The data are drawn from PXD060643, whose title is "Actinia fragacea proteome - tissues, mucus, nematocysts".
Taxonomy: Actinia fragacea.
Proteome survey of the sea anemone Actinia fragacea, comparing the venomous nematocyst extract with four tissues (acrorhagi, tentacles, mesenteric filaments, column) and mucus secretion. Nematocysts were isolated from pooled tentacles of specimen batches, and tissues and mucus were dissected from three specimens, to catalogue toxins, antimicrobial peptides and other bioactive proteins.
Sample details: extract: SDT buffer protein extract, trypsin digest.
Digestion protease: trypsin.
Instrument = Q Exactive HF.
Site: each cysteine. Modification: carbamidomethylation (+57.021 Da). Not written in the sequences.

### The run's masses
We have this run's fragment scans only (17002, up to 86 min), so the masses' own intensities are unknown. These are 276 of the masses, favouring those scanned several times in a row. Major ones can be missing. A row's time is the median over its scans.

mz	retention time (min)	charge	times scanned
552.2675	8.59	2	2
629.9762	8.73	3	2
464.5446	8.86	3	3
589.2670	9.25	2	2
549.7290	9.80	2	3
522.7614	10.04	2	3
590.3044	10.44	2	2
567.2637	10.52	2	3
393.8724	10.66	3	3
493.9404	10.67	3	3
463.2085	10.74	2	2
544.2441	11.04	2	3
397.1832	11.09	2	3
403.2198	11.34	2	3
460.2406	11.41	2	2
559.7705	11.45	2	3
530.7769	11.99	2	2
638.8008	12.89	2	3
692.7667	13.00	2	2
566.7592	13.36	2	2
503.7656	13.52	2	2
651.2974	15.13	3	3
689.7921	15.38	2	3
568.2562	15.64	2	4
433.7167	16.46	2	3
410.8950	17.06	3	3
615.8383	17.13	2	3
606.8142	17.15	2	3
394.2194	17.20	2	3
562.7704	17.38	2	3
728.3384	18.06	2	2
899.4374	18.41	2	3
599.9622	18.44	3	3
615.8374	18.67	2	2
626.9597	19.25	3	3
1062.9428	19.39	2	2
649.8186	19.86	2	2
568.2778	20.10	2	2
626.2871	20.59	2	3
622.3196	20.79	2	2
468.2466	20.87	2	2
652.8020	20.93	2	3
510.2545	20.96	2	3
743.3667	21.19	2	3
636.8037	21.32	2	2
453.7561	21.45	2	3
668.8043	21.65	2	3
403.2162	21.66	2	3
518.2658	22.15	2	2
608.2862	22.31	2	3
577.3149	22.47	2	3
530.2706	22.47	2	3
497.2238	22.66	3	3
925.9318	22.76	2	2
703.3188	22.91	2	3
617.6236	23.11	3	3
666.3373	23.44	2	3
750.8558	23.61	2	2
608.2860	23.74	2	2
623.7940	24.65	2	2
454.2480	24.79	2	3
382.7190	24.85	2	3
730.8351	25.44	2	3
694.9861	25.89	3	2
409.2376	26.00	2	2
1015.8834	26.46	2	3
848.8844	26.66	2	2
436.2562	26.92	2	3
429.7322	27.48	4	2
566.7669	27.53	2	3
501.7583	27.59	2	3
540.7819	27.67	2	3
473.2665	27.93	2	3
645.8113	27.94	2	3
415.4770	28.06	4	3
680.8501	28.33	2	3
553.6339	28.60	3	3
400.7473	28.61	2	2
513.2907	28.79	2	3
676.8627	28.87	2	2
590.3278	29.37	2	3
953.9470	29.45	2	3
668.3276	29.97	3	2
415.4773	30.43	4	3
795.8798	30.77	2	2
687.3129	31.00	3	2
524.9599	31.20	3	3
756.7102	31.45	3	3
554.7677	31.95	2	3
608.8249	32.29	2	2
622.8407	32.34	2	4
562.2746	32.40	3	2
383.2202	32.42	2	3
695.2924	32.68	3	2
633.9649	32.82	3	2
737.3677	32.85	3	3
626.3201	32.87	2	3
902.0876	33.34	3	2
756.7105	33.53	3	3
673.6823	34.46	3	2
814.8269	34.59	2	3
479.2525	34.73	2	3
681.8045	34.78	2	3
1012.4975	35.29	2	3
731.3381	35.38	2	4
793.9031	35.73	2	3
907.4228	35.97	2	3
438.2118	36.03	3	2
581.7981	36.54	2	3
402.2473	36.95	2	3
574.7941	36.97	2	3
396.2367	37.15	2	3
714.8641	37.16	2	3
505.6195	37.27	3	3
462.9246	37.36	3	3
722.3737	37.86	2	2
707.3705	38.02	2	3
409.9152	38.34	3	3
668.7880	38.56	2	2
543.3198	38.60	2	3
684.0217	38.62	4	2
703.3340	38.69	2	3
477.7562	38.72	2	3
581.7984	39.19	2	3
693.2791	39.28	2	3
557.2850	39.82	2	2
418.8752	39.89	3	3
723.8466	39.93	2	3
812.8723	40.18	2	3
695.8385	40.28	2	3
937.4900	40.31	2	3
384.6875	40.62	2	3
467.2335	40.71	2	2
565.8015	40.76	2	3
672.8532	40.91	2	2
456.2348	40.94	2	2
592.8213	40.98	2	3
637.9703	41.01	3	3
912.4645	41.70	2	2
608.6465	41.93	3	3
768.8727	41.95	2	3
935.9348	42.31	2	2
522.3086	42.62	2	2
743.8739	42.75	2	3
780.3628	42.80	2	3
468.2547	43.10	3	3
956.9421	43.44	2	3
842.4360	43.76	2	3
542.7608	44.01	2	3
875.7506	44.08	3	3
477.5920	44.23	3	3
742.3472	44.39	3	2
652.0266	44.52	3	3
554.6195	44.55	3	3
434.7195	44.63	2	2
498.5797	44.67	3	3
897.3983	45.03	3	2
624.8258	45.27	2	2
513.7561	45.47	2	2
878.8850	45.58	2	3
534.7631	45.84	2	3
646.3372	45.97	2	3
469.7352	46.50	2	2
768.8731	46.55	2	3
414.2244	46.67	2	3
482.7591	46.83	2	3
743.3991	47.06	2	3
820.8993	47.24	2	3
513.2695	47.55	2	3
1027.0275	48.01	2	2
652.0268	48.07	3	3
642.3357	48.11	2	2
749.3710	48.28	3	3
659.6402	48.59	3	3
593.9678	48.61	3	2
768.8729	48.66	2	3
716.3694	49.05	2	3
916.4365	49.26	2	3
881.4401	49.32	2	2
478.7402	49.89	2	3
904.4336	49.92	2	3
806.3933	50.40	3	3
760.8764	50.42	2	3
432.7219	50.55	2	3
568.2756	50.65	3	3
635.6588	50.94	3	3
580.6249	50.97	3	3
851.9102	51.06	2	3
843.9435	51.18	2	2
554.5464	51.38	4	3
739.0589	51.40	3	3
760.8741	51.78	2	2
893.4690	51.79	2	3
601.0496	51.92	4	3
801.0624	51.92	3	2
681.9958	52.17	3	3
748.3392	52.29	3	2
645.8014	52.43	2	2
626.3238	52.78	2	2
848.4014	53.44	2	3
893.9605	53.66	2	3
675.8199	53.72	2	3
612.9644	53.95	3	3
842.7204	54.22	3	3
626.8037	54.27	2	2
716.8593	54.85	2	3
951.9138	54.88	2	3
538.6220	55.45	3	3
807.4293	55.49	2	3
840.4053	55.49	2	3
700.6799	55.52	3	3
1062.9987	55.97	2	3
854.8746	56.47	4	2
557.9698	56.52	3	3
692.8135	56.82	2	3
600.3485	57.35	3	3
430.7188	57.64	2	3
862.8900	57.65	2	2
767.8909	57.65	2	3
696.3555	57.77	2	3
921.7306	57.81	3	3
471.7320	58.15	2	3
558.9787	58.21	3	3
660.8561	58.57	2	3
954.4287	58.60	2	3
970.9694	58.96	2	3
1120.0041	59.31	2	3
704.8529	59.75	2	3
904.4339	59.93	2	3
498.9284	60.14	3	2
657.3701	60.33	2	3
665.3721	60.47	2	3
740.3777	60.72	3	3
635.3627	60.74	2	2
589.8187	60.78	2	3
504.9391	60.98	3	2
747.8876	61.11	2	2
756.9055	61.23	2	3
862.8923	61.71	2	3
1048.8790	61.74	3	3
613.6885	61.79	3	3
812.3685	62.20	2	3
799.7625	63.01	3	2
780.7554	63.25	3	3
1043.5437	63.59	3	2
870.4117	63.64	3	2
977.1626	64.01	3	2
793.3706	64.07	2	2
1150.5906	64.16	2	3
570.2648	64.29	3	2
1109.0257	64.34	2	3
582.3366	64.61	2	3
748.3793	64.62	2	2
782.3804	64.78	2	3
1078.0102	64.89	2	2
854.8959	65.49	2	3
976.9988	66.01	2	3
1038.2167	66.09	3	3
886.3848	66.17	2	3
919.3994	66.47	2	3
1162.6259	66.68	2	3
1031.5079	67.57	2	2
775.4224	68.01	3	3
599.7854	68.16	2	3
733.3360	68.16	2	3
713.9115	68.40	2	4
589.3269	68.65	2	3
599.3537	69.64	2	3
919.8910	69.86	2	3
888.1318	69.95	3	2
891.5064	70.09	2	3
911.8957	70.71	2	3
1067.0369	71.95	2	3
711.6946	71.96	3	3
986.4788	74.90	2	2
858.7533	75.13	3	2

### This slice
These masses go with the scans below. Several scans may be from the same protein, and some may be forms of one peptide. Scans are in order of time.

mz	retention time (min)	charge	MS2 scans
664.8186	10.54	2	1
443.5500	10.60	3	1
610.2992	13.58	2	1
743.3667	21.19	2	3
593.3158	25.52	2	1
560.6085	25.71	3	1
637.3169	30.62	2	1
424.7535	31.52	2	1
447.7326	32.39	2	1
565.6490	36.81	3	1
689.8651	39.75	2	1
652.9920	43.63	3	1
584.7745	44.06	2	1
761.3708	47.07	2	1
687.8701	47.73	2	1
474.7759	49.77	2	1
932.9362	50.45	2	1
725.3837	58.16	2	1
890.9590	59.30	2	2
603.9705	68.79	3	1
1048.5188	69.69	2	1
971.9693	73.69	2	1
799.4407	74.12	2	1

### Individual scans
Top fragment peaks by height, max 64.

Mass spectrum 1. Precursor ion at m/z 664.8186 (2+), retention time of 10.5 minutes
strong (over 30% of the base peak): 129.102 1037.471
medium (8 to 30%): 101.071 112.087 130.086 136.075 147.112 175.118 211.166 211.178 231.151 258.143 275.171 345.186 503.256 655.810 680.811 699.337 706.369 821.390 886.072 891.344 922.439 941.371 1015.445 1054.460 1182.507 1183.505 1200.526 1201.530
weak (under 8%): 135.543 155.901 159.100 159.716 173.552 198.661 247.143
Fragment matches:
101.071	imm Q
129.102	y1-18
130.086	y1-17
136.075	imm Y
147.112	y1
258.143	y2-17
275.171	y2
655.810	precursor-18^2
706.369	y7
821.390	y8
922.439	y9
941.371	b9
1037.471	y10
1054.460	b10
1182.507	b11
1183.505	y11-17
1200.526	y11
1201.530	y11+i
ID: KYDTDSSGSLQK (99%)
From: Calcium-binding protein LPS1-alpha-like (LOC116299632, A0A6P8IDD9, Actinia tenebrosa)

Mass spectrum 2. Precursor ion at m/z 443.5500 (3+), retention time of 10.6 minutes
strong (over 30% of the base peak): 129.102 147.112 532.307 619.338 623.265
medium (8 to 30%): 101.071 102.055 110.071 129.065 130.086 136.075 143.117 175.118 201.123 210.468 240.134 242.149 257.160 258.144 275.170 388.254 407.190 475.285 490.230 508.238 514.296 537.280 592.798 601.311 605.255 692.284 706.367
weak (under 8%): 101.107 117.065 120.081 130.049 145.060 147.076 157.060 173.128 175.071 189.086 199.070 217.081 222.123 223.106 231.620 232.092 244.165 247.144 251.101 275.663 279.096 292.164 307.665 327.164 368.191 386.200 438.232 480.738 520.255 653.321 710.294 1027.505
Same neutral mass as scan 1, at another charge and at about the same time. The peaks in common include that scan's y1, y2 and y7.
Fragment matches:
101.071	imm Q
101.107	a1
117.065	internal SG-28
129.102	y1-18
130.086	y1-17
136.075	imm Y
145.060	internal SG
147.076	internal SS-28
147.112	y1
157.060	internal SS-18
173.128	internal SL-28
175.071	internal SS
189.086	internal DT-28
199.070	internal DT-18
201.123	internal SL
217.081	internal DT
232.092	internal SSG
242.149	internal LQ
251.101	internal YD-28
257.160	y2-18
258.144	y2-17
275.170	y2
279.096	internal YD
292.164	b2
386.200	internal GSLQ
388.254	y3
407.190	b3
475.285	y4
490.230	b4-18
508.238	b4
514.296	y5-18
532.307	y5
605.255	b5-18
619.338	y6
623.265	b5
692.284	b6-18
706.367	y7
710.294	b6
ID: KYDTDSSGSLQK (99%)
From: Calcium-binding protein LPS1-alpha-like (LOC116299632, A0A6P8IDD9, Actinia tenebrosa)

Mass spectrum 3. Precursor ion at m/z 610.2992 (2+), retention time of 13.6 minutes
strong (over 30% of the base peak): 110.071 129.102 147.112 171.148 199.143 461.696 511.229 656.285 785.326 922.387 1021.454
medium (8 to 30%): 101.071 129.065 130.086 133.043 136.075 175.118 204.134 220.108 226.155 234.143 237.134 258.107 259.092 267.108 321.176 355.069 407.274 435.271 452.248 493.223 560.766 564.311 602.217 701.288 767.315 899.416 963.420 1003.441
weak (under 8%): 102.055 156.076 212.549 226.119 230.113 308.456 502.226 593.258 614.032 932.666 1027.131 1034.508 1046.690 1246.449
Fragment matches:
102.055	imm E
110.071	imm H
129.102	y1-18
130.086	y1-17
136.075	imm Y
147.112	y1
171.148	a2
199.143	b2
234.143	y2
237.134	internal VH
267.108	internal HE
321.176	y3
407.274	a4
435.271	b4
461.696	y8^2
493.223	y5
502.226	y9-18^2
511.229	y9^2
560.766	y10^2
564.311	b5
656.285	y6
767.315	y7-18
785.326	y7
899.416	b8
922.387	y8
1003.441	y9-18
1021.454	y9
ID: VVVHEYGDSSK (99%)
From: Uncharacterized protein LOC116307088 (LOC116307088, A0A6P8J0U0, Actinia tenebrosa)

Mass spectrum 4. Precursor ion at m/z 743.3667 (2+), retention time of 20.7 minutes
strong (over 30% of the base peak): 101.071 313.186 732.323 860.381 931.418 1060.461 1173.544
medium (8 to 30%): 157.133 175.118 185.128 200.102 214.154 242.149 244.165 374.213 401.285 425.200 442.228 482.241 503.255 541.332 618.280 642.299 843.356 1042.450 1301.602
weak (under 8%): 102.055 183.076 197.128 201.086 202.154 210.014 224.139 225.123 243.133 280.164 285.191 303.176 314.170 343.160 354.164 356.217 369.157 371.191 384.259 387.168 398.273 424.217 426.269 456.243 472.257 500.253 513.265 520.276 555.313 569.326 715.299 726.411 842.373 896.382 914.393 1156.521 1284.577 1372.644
Fragment matches: -
ID: no peptide assigned

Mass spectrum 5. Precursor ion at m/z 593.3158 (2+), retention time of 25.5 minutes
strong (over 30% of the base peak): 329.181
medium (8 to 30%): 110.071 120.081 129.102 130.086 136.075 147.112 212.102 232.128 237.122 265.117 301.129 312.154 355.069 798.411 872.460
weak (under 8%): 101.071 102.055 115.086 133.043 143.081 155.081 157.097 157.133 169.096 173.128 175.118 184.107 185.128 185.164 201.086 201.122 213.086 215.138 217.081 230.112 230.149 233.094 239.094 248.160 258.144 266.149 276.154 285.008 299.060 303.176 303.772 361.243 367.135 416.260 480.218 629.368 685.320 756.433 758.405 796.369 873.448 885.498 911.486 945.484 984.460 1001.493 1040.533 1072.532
Fragment matches:
101.071	imm Q
102.055	imm E
157.133	a2
175.118	y1
185.128	b2
303.176	y2
416.260	y3
629.368	y5
758.405	y6
872.460	y7
984.460	y8-17
1001.493	y8
1072.532	y9
ID: LAENENVLQR (90%)
From: GrpE protein homolog (LOC116305516, A0A6P8IZZ6, Actinia tenebrosa)

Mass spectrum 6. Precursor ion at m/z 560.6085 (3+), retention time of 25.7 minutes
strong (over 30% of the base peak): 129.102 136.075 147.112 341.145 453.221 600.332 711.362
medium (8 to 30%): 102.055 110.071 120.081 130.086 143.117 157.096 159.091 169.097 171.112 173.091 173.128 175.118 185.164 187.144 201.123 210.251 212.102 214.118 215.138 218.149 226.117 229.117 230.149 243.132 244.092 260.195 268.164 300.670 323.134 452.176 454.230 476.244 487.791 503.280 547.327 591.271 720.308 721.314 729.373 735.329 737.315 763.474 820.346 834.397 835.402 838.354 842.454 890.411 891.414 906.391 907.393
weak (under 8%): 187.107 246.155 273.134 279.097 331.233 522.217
Fragment matches:
102.055	imm E
129.102	y1-18
130.086	y1-17
136.075	imm Y
147.112	y1
260.195	y2
279.097	b2
300.670	y5^2
323.134	internal EPN-18
341.145	internal EPN
454.230	internal IEPN
503.280	y4
522.217	b4
600.332	y5
711.362	y6-18
729.373	y6
820.346	b8-18
838.354	b8
842.454	y7
ID: YDKDASGTIEPNELK (99%)
From: Calcium-binding protein LPS1-alpha-like (LOC116299632, A0A6P8IDD9, Actinia tenebrosa)

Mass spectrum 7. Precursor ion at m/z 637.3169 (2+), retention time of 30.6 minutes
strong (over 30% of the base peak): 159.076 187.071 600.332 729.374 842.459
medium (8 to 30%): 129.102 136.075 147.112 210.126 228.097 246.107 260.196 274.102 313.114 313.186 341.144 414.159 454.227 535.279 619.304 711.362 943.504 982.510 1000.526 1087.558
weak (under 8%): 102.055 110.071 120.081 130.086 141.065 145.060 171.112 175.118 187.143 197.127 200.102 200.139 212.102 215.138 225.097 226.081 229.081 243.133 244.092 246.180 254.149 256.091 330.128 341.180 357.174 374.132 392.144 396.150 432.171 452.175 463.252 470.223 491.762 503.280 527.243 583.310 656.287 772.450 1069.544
Relative to scan 6, the neutral mass is about 406.18 Da lighter. Recurring here: scan 6's y1, y2, y4, y5, y6 and y7. Shifted by that mass: that scan's b8 to 432.171 (b5 here).
Fragment matches:
102.055	imm E
129.102	y1-18
130.086	y1-17
145.060	internal SG
147.112	y1
159.076	a2
187.071	b2
187.143	internal TI-28
197.127	internal TI-18
212.102	internal PN
215.138	internal TI
226.081	internal NE-18
243.133	internal IE
244.092	internal NE
246.107	a3
256.091	b3-18
260.196	y2
274.102	b3
313.114	b4-18
341.144	internal EPN
357.174	internal NEL
414.159	b5-18
432.171	b5
454.227	internal IEPN
463.252	y8-18^2
491.762	y9-18^2
503.280	y4
527.243	b6-18
535.279	y10-18^2
583.310	y5-17
600.332	y5
656.287	b7-18
711.362	y6-18
729.374	y6
842.459	y7
943.504	y8
982.510	y9-18
1000.526	y9
1069.544	y10-18
1087.558	y10
ID: DASGTIEPNELK (99%)
From: Calcium-binding protein LPS1-alpha-like (LOC116299632, A0A6P8IDD9, Actinia tenebrosa)

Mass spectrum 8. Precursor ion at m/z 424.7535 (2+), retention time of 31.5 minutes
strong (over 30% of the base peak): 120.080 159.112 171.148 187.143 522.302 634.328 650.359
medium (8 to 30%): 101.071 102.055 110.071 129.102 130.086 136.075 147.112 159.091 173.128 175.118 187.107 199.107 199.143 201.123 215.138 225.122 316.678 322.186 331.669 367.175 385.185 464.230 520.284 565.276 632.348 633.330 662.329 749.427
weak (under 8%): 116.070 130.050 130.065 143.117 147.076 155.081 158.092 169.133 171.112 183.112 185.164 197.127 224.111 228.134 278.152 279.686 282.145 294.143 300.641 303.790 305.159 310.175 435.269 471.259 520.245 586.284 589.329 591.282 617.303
Fragment matches:
101.071	imm Q
120.080	imm F
158.092	y1-17
171.148	a2
173.128	internal SL-28
175.118	y1
183.112	internal SL-18
199.143	b2
201.123	internal SL
228.134	internal VQ
305.159	y2-17
310.175	b3-17
316.678	y5-18^2
322.186	y2
435.269	y3
522.302	y4
632.348	y5-18
633.330	y5-17
650.359	y5
749.427	y6
ID: VVQSLFR (99%)
From: a variant or close relative of Calcium-binding protein LPS1-alpha-like (LOC116299632, A0A6P8IDD9, Actinia tenebrosa)

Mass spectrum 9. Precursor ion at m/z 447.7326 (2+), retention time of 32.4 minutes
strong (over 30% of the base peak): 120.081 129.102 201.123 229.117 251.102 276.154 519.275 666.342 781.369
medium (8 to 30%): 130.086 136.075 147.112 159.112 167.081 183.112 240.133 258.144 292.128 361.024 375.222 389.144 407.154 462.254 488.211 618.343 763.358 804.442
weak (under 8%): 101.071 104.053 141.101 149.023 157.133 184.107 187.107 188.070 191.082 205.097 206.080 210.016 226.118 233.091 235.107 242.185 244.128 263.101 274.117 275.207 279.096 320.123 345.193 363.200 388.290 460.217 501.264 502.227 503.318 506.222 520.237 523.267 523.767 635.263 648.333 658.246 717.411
Fragment matches:
120.081	imm F
129.102	y1-18
130.086	y1-17
147.112	y1
159.112	internal SV-28
187.107	internal SV
201.123	a2
205.097	internal FG
226.118	internal GSV-18
229.117	b2
235.107	internal DF-28
244.128	internal GSV
258.144	y2-18
263.101	internal DF
274.117	internal FGS-18
276.154	y2
292.128	internal FGS
320.123	internal DFG
375.222	y3
407.154	internal DFGS
462.254	y4
501.264	y5-18
502.227	b5-18
519.275	y5
520.237	b5
648.333	y6-18
666.342	y6
763.358	y7-18
781.369	y7
ID: IDFGSVEK (99%)
From: Uncharacterized protein LOC116307088 (LOC116307088, A0A6P8J0U0, Actinia tenebrosa)

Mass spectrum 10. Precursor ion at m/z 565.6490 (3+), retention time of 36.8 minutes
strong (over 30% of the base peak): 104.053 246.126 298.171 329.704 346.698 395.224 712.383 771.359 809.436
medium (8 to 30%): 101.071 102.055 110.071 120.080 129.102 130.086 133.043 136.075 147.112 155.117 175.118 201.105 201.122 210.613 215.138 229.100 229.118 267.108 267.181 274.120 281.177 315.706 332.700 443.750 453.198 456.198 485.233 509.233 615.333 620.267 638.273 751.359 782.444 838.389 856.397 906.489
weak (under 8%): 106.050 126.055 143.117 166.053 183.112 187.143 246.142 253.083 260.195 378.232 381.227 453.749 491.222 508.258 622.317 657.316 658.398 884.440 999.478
Fragment matches:
102.055	imm E
104.053	imm M
129.102	y1-18
130.086	y1-17
147.112	y1
201.105	a2
229.100	b2
260.195	y2
298.171	b5^2
346.698	b6^2
395.224	b7^2
443.750	b8^2
453.198	internal PPEE
453.749	y8^2
615.333	y5
658.398	internal PIRPPP
712.383	y6
782.444	y14^2
809.436	y7
906.489	y8
ID: MPIRPPPPPPPEEIK (99%)
From: Son of sevenless homolog 1-like isoform X1 (LOC116302710, A0A6P8IN11, Actinia tenebrosa)

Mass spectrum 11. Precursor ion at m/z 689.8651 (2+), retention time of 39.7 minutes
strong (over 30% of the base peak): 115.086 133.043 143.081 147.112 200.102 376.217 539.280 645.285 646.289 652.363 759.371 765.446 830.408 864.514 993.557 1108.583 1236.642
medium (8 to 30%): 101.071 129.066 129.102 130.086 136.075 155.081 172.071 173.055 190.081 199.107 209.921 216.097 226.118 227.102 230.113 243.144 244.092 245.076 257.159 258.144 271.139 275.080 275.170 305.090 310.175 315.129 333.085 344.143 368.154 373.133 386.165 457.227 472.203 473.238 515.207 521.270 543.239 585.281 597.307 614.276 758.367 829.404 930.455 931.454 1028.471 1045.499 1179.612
Fragment matches: -
ID: no reliable match

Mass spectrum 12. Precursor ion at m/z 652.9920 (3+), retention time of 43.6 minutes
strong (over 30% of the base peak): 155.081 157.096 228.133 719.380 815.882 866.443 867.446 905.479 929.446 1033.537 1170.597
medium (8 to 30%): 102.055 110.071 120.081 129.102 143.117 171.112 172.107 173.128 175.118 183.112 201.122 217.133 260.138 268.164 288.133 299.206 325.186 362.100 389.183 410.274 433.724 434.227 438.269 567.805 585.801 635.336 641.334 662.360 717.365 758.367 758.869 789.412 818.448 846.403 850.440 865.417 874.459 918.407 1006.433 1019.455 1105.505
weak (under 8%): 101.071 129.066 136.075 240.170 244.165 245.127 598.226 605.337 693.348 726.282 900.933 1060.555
Fragment matches:
101.071	imm Q
110.071	imm H
129.066	internal GA
129.102	a2
136.075	imm Y
143.117	internal AV-28
155.081	internal GP
157.096	b2
171.112	internal AV
175.118	y1
228.133	b3
362.100	internal DMD
585.801	y11^2
605.337	y5
635.336	y12^2
662.360	y6
719.380	y7
758.367	y14^2
758.869	y14^2+i
815.882	y15^2
818.448	y8
865.417	y16^2
900.933	y17^2
905.479	y9
929.446	y18^2
1033.537	y10
1170.597	y11
ID: VGAVDMDVHQSVGGPYGIR (99%)
From: protein disulfide-isomerase (LOC116298807, A0A6P8I3T1, Actinia tenebrosa)

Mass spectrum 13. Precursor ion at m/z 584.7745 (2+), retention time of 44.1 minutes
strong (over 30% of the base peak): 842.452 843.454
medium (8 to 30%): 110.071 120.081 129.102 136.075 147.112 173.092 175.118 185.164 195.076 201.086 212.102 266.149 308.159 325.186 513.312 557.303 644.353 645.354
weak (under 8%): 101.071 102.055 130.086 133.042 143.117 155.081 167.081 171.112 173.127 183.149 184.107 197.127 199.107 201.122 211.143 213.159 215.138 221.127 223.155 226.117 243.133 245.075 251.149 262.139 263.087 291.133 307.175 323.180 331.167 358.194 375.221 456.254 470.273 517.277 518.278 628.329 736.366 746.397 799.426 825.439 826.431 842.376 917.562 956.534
Fragment matches:
102.055	imm E
129.102	y1-18
130.086	y1-17
147.112	y1
173.092	a2
201.086	b2
262.139	y2
358.194	y3-17
375.221	y3
736.366	y6
ID: AETMMMVIDK (75%)
From: Calcium-binding protein LPS1-alpha-like (LOC116299632, A0A6P8IDD9, Actinia tenebrosa), if the peptide is right

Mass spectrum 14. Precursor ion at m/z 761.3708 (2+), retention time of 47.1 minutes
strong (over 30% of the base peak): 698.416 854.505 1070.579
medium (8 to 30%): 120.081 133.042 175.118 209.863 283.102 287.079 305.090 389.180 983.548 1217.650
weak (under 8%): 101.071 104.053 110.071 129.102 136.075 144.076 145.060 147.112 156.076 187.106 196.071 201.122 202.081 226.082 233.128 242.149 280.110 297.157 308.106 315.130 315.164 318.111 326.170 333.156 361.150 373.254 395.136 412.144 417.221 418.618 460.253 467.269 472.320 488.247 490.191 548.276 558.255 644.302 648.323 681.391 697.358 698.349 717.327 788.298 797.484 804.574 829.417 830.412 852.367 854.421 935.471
Fragment matches:
120.081	imm F
133.042	imm C(cam)
145.060	b2
175.118	y1
280.110	internal CF-28
287.079	b3-18
305.090	b3
308.106	internal CF
326.170	internal VPE
373.254	y3
395.136	internal SCF
472.320	y4
681.391	y6-17
698.416	y6
797.484	y7
854.505	y8
983.548	y9
1070.579	y10
1217.650	y11
ID: GSCFSEGVPEVVVR (99%)
From: Calcium-binding protein LPS1-alpha-like (LOC116299632, A0A6P8IDD9, Actinia tenebrosa)

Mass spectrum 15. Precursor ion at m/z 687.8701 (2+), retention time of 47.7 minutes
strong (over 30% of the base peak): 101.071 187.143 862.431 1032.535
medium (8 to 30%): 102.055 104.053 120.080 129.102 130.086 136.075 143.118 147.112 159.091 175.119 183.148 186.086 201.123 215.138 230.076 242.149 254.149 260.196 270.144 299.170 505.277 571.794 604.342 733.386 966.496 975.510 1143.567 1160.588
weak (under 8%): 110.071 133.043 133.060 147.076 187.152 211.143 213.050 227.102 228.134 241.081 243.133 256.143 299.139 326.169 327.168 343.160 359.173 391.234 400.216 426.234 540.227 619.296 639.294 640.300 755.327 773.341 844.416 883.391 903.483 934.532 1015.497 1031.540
Fragment matches:
101.071	imm Q
102.055	imm E
104.053	imm M
129.102	y1-18
130.086	y1-17
147.112	y1
186.086	internal QG
187.143	a2
215.138	b2
242.149	internal IQ
243.133	internal IE
260.196	y2
299.170	internal IQG
326.169	b3-17
343.160	internal EVN
359.173	internal NMI
391.234	y3
400.216	b4
505.277	y4
571.794	y10-18^2
604.342	y5
733.386	y6
844.416	y7-18
862.431	y7
966.496	b9-18
975.510	y8
1015.497	y9-17
1032.535	y9
1143.567	y10-17
1160.588	y10
ID: TIQGIEEVNMIK (99%)
From: Transcription factor BTF3 (LOC116303855, A0A6P8ISQ4, Actinia tenebrosa)

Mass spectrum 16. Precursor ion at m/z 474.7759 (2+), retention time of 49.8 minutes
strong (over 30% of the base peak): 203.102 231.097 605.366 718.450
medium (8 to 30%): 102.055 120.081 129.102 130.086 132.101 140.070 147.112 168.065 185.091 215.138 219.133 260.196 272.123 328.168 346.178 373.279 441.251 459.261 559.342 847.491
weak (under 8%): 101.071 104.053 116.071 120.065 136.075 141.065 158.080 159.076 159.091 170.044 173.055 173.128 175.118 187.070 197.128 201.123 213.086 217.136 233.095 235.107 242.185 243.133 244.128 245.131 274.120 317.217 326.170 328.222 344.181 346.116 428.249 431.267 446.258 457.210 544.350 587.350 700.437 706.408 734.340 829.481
Fragment matches:
102.055	imm E
104.053	imm M
129.102	y1-18
130.086	y1-17
147.112	y1
197.128	internal TL-18
203.102	a2
213.086	b2-18
215.138	internal TL
217.136	internal LM-28
231.097	b2
233.095	internal MT
242.185	y2-18
243.133	internal EL
245.131	internal LM
260.196	y2
326.170	b3-18
328.168	internal LMT-18
328.222	internal TLL
344.181	b3
346.178	internal LMT
373.279	y3
457.210	b4-18
459.261	internal LMTL
587.350	y5-18
605.366	y5
700.437	y6-18
718.450	y6
829.481	y7-18
847.491	y7
ID: TELMTLLK (99%)
From: Calcium-binding protein LPS1-alpha-like (LOC116299632, A0A6P8IDD9, Actinia tenebrosa)
Looks chimeric with: EDFLEGLK [z=2] - y3 317.217, y4 446.258, y5 559.342, y6 706.408

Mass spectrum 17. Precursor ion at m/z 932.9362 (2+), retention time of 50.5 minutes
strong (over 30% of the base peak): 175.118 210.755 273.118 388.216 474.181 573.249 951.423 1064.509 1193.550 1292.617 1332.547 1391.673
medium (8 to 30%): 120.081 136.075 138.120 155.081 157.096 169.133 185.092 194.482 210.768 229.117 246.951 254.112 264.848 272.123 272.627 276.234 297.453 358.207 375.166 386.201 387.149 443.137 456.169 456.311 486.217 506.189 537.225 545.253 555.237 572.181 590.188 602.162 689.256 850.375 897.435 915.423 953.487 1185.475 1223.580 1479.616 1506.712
Fragment matches:
120.081	imm F
157.096	a2
175.118	y1
185.092	b2
229.117	internal VE
254.112	b3-18
272.123	b3
273.118	y2-17
387.149	internal PSSD
456.169	b5-18
474.181	b5
486.217	internal PSSDV
545.253	a6
555.237	b6-18
573.249	b6
850.375	y7
951.423	y8
1064.509	y9
1193.550	y10
1292.617	y11
1391.673	y12
1506.712	y13
ID: SPSSDVVELTANNFNDR (99%)
From: protein disulfide-isomerase (LOC116298807, A0A6P8I3T1, Actinia tenebrosa)

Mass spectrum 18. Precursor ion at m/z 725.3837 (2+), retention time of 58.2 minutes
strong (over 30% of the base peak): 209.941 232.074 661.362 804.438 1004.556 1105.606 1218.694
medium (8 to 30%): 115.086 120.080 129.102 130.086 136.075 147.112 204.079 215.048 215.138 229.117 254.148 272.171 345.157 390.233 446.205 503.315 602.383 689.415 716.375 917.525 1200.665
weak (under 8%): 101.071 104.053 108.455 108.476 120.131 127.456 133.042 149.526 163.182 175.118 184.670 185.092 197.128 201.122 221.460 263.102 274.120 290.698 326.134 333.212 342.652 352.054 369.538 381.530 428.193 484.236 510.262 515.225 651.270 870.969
Fragment matches:
129.102	y1-18
130.086	y1-17
133.042	imm C(cam)
147.112	y1
197.128	internal LT-18
201.122	internal SL
204.079	a2
215.138	internal LT
229.117	internal LD
232.074	b2
274.120	internal CL
333.212	y3
345.157	b3
390.233	y4
428.193	b4-18
446.205	b4
503.315	y5
515.225	b5-18
602.383	y6
689.415	y7
716.375	precursor-18^2
804.438	y8
917.525	y9
1004.556	y10
1105.606	y11
1218.694	y12
ID: ACLTSLDSVIGSVK (99%)
From: Uncharacterized protein LOC116296688 (LOC116296688, A0A6P8HZ90, Actinia tenebrosa)

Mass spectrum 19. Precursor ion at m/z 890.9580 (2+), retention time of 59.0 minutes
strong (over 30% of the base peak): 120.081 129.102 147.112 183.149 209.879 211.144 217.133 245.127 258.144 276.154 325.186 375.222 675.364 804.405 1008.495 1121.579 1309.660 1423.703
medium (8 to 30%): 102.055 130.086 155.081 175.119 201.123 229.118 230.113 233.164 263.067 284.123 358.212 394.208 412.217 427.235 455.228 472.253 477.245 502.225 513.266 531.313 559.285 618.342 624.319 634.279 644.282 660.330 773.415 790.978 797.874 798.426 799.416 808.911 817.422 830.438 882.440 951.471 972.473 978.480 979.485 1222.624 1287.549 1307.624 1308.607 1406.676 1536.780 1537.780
Fragment matches: -
ID: none found

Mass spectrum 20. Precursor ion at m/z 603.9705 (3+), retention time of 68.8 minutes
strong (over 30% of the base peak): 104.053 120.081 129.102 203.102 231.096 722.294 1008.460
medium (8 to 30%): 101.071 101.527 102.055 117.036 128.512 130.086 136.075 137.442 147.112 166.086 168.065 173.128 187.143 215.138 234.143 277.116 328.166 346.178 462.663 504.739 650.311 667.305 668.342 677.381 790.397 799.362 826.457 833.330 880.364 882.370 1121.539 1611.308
Relative to scan 16, this peptide measures about 861.35 Da heavier. Recurring here: that scan's b2 and y1. Shifted by that mass: that scan's y2 to 1121.539 (y10 here).
Fragment matches:
102.055	imm E
104.053	imm M
129.102	y1-18
130.086	y1-17
147.112	y1
166.086	y3-18^2
187.143	internal TL-28
203.102	a2
215.138	internal TL
231.096	b2
234.143	y2
328.166	internal LMT-18
346.178	internal LMT
504.739	y9^2
650.311	y6
668.342	y12^2
790.397	y14^2
880.364	y8
1008.460	y9
1121.539	y10
ID: TELMTLLKDDLGMDSK (99%)
From: Calcium-binding protein LPS1-alpha-like (LOC116299632, A0A6P8IDD9, Actinia tenebrosa)

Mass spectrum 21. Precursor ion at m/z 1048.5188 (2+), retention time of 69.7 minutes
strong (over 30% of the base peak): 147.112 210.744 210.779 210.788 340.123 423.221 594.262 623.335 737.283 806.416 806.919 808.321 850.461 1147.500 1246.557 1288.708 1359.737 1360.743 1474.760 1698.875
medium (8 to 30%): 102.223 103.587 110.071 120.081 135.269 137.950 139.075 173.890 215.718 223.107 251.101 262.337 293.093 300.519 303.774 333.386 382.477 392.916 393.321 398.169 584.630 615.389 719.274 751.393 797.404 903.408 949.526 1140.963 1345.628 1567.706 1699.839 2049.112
Fragment matches:
110.071	imm H
120.081	imm F
147.112	y1
223.107	a2
251.101	b2
340.123	internal SHD
398.169	b3
423.221	y3
623.335	y5
719.274	b6-18
737.283	b6
751.393	y6
797.404	y14-18^2
806.416	y14^2
806.919	y14^2+i
808.321	b7
850.461	y7
949.526	y8
1147.500	b10
1246.557	b11
1288.708	y11
1345.628	b12
1359.737	y12
1360.743	y12+i
1474.760	y13
ID: SYFSHDAPEIVVQSLFEK (99%)
From: Calcium-binding protein LPS1-alpha-like (LOC116299632, A0A6P8IDD9, Actinia tenebrosa)

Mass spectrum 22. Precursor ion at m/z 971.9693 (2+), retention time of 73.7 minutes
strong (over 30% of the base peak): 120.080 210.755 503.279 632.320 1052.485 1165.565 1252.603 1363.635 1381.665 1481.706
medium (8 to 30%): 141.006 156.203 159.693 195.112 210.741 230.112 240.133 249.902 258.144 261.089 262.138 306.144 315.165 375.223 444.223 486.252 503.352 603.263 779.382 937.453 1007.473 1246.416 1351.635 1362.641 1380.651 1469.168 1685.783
Fragment matches:
120.080	imm F
230.112	internal TQ
240.133	b3-18
258.144	b3
262.138	y2
306.144	internal GFT
315.165	b4
375.223	y3
444.223	b5-18
486.252	y4-17
503.279	y4
632.320	y5
779.382	y6
937.453	y8
1052.485	y9
1165.565	y10
1252.603	y11
1362.641	y12-18
1363.635	y12-17
1380.651	y12
1381.665	y12+i
1481.706	y13
1685.783	y15
ID: GSIGFTQSLDSAFEQLDK (99%)
From: Calcium-binding protein LPS1-alpha-like (LOC116299632, A0A6P8IDD9, Actinia tenebrosa)

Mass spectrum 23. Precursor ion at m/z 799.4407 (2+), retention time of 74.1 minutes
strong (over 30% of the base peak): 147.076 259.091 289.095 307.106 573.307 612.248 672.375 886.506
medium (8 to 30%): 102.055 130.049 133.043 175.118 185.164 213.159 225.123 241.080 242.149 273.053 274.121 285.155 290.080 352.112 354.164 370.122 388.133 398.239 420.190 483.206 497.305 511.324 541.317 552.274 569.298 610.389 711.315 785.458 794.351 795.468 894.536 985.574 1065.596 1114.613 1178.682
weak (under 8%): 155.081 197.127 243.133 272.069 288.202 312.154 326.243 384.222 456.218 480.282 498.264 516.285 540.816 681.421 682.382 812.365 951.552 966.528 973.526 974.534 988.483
Fragment matches:
130.049	y1-17
133.043	imm C(cam)
147.076	y1
185.164	a2
213.159	b2
285.155	internal QGV
289.095	y2-18
290.080	y2-17
307.106	y2
326.243	b3
384.222	internal VGNL
398.239	internal IQGV
420.190	y3
511.324	b5
610.389	b6
681.421	b7
795.468	b9
894.536	b10
951.552	b11
988.483	y10
1065.596	b12
1178.682	b13
ID: VLIQGVAGGVGNLLCQ (99%)
From: Uncharacterized protein LOC116307088 (LOC116307088, A0A6P8J0U0, Actinia tenebrosa)

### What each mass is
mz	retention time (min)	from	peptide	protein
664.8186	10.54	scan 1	KYDTDSSGSLQK	Calcium-binding protein LPS1-alpha-like (A0A6P8IDD9)
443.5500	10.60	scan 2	KYDTDSSGSLQK	Calcium-binding protein LPS1-alpha-like (A0A6P8IDD9)
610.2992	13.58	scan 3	VVVHEYGDSSK	Uncharacterized protein LOC116307088 (A0A6P8J0U0)
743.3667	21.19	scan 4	unknown	-
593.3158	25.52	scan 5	LAENENVLQR	GrpE protein homolog (A0A6P8IZZ6)
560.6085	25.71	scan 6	YDKDASGTIEPNELK	Calcium-binding protein LPS1-alpha-like (A0A6P8IDD9)
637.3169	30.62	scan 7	DASGTIEPNELK	Calcium-binding protein LPS1-alpha-like (A0A6P8IDD9)
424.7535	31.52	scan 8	VVQSLFR	a variant or close relative of Calcium-binding protein LPS1-alpha-like (A0A6P8IDD9)
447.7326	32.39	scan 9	IDFGSVEK	Uncharacterized protein LOC116307088 (A0A6P8J0U0)
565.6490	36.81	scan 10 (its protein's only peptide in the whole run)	MPIRPPPPPPPEEIK	Son of sevenless homolog 1-like isoform X1 (A0A6P8IN11) (rests on one peptide)
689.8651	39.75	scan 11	unknown	-
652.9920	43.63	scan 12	VGAVDMDVHQSVGGPYGIR	protein disulfide-isomerase (A0A6P8I3T1)
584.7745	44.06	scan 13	AETMMMVIDK (uncertain)	Calcium-binding protein LPS1-alpha-like (A0A6P8IDD9), if the peptide is right
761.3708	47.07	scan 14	GSCFSEGVPEVVVR	Calcium-binding protein LPS1-alpha-like (A0A6P8IDD9)
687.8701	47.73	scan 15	TIQGIEEVNMIK	Transcription factor BTF3 (A0A6P8ISQ4)
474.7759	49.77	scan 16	TELMTLLK	Calcium-binding protein LPS1-alpha-like (A0A6P8IDD9)
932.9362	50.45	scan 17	SPSSDVVELTANNFNDR	protein disulfide-isomerase (A0A6P8I3T1)
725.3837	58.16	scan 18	ACLTSLDSVIGSVK	Uncharacterized protein LOC116296688 (A0A6P8HZ90)
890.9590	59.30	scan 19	unknown	-
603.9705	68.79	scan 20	TELMTLLKDDLGMDSK	Calcium-binding protein LPS1-alpha-like (A0A6P8IDD9)
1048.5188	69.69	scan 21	SYFSHDAPEIVVQSLFEK	Calcium-binding protein LPS1-alpha-like (A0A6P8IDD9)
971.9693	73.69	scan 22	GSIGFTQSLDSAFEQLDK	Calcium-binding protein LPS1-alpha-like (A0A6P8IDD9)
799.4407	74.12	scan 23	VLIQGVAGGVGNLLCQ	Uncharacterized protein LOC116307088 (A0A6P8J0U0)

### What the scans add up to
- Scans 1, 2, 6, 7, 8, 14, 16, 20, 21 and 22: 9 peptides of Calcium-binding protein LPS1-alpha-like (LOC116299632, A0A6P8IDD9, Actinia tenebrosa) or of its close relatives. Scan 13 may belong here too.
- Scans 3, 9 and 23: 3 peptides of Uncharacterized protein LOC116307088 (LOC116307088, A0A6P8J0U0, Actinia tenebrosa). These scans cover residues 34-44, 174-189 and 321-328 of its 354 residues.
- Scans 12 and 17: 2 peptides of protein disulfide-isomerase (LOC116298807, A0A6P8I3T1, Actinia tenebrosa). These scans cover residues 21-37 and 77-95 of its 439 residues.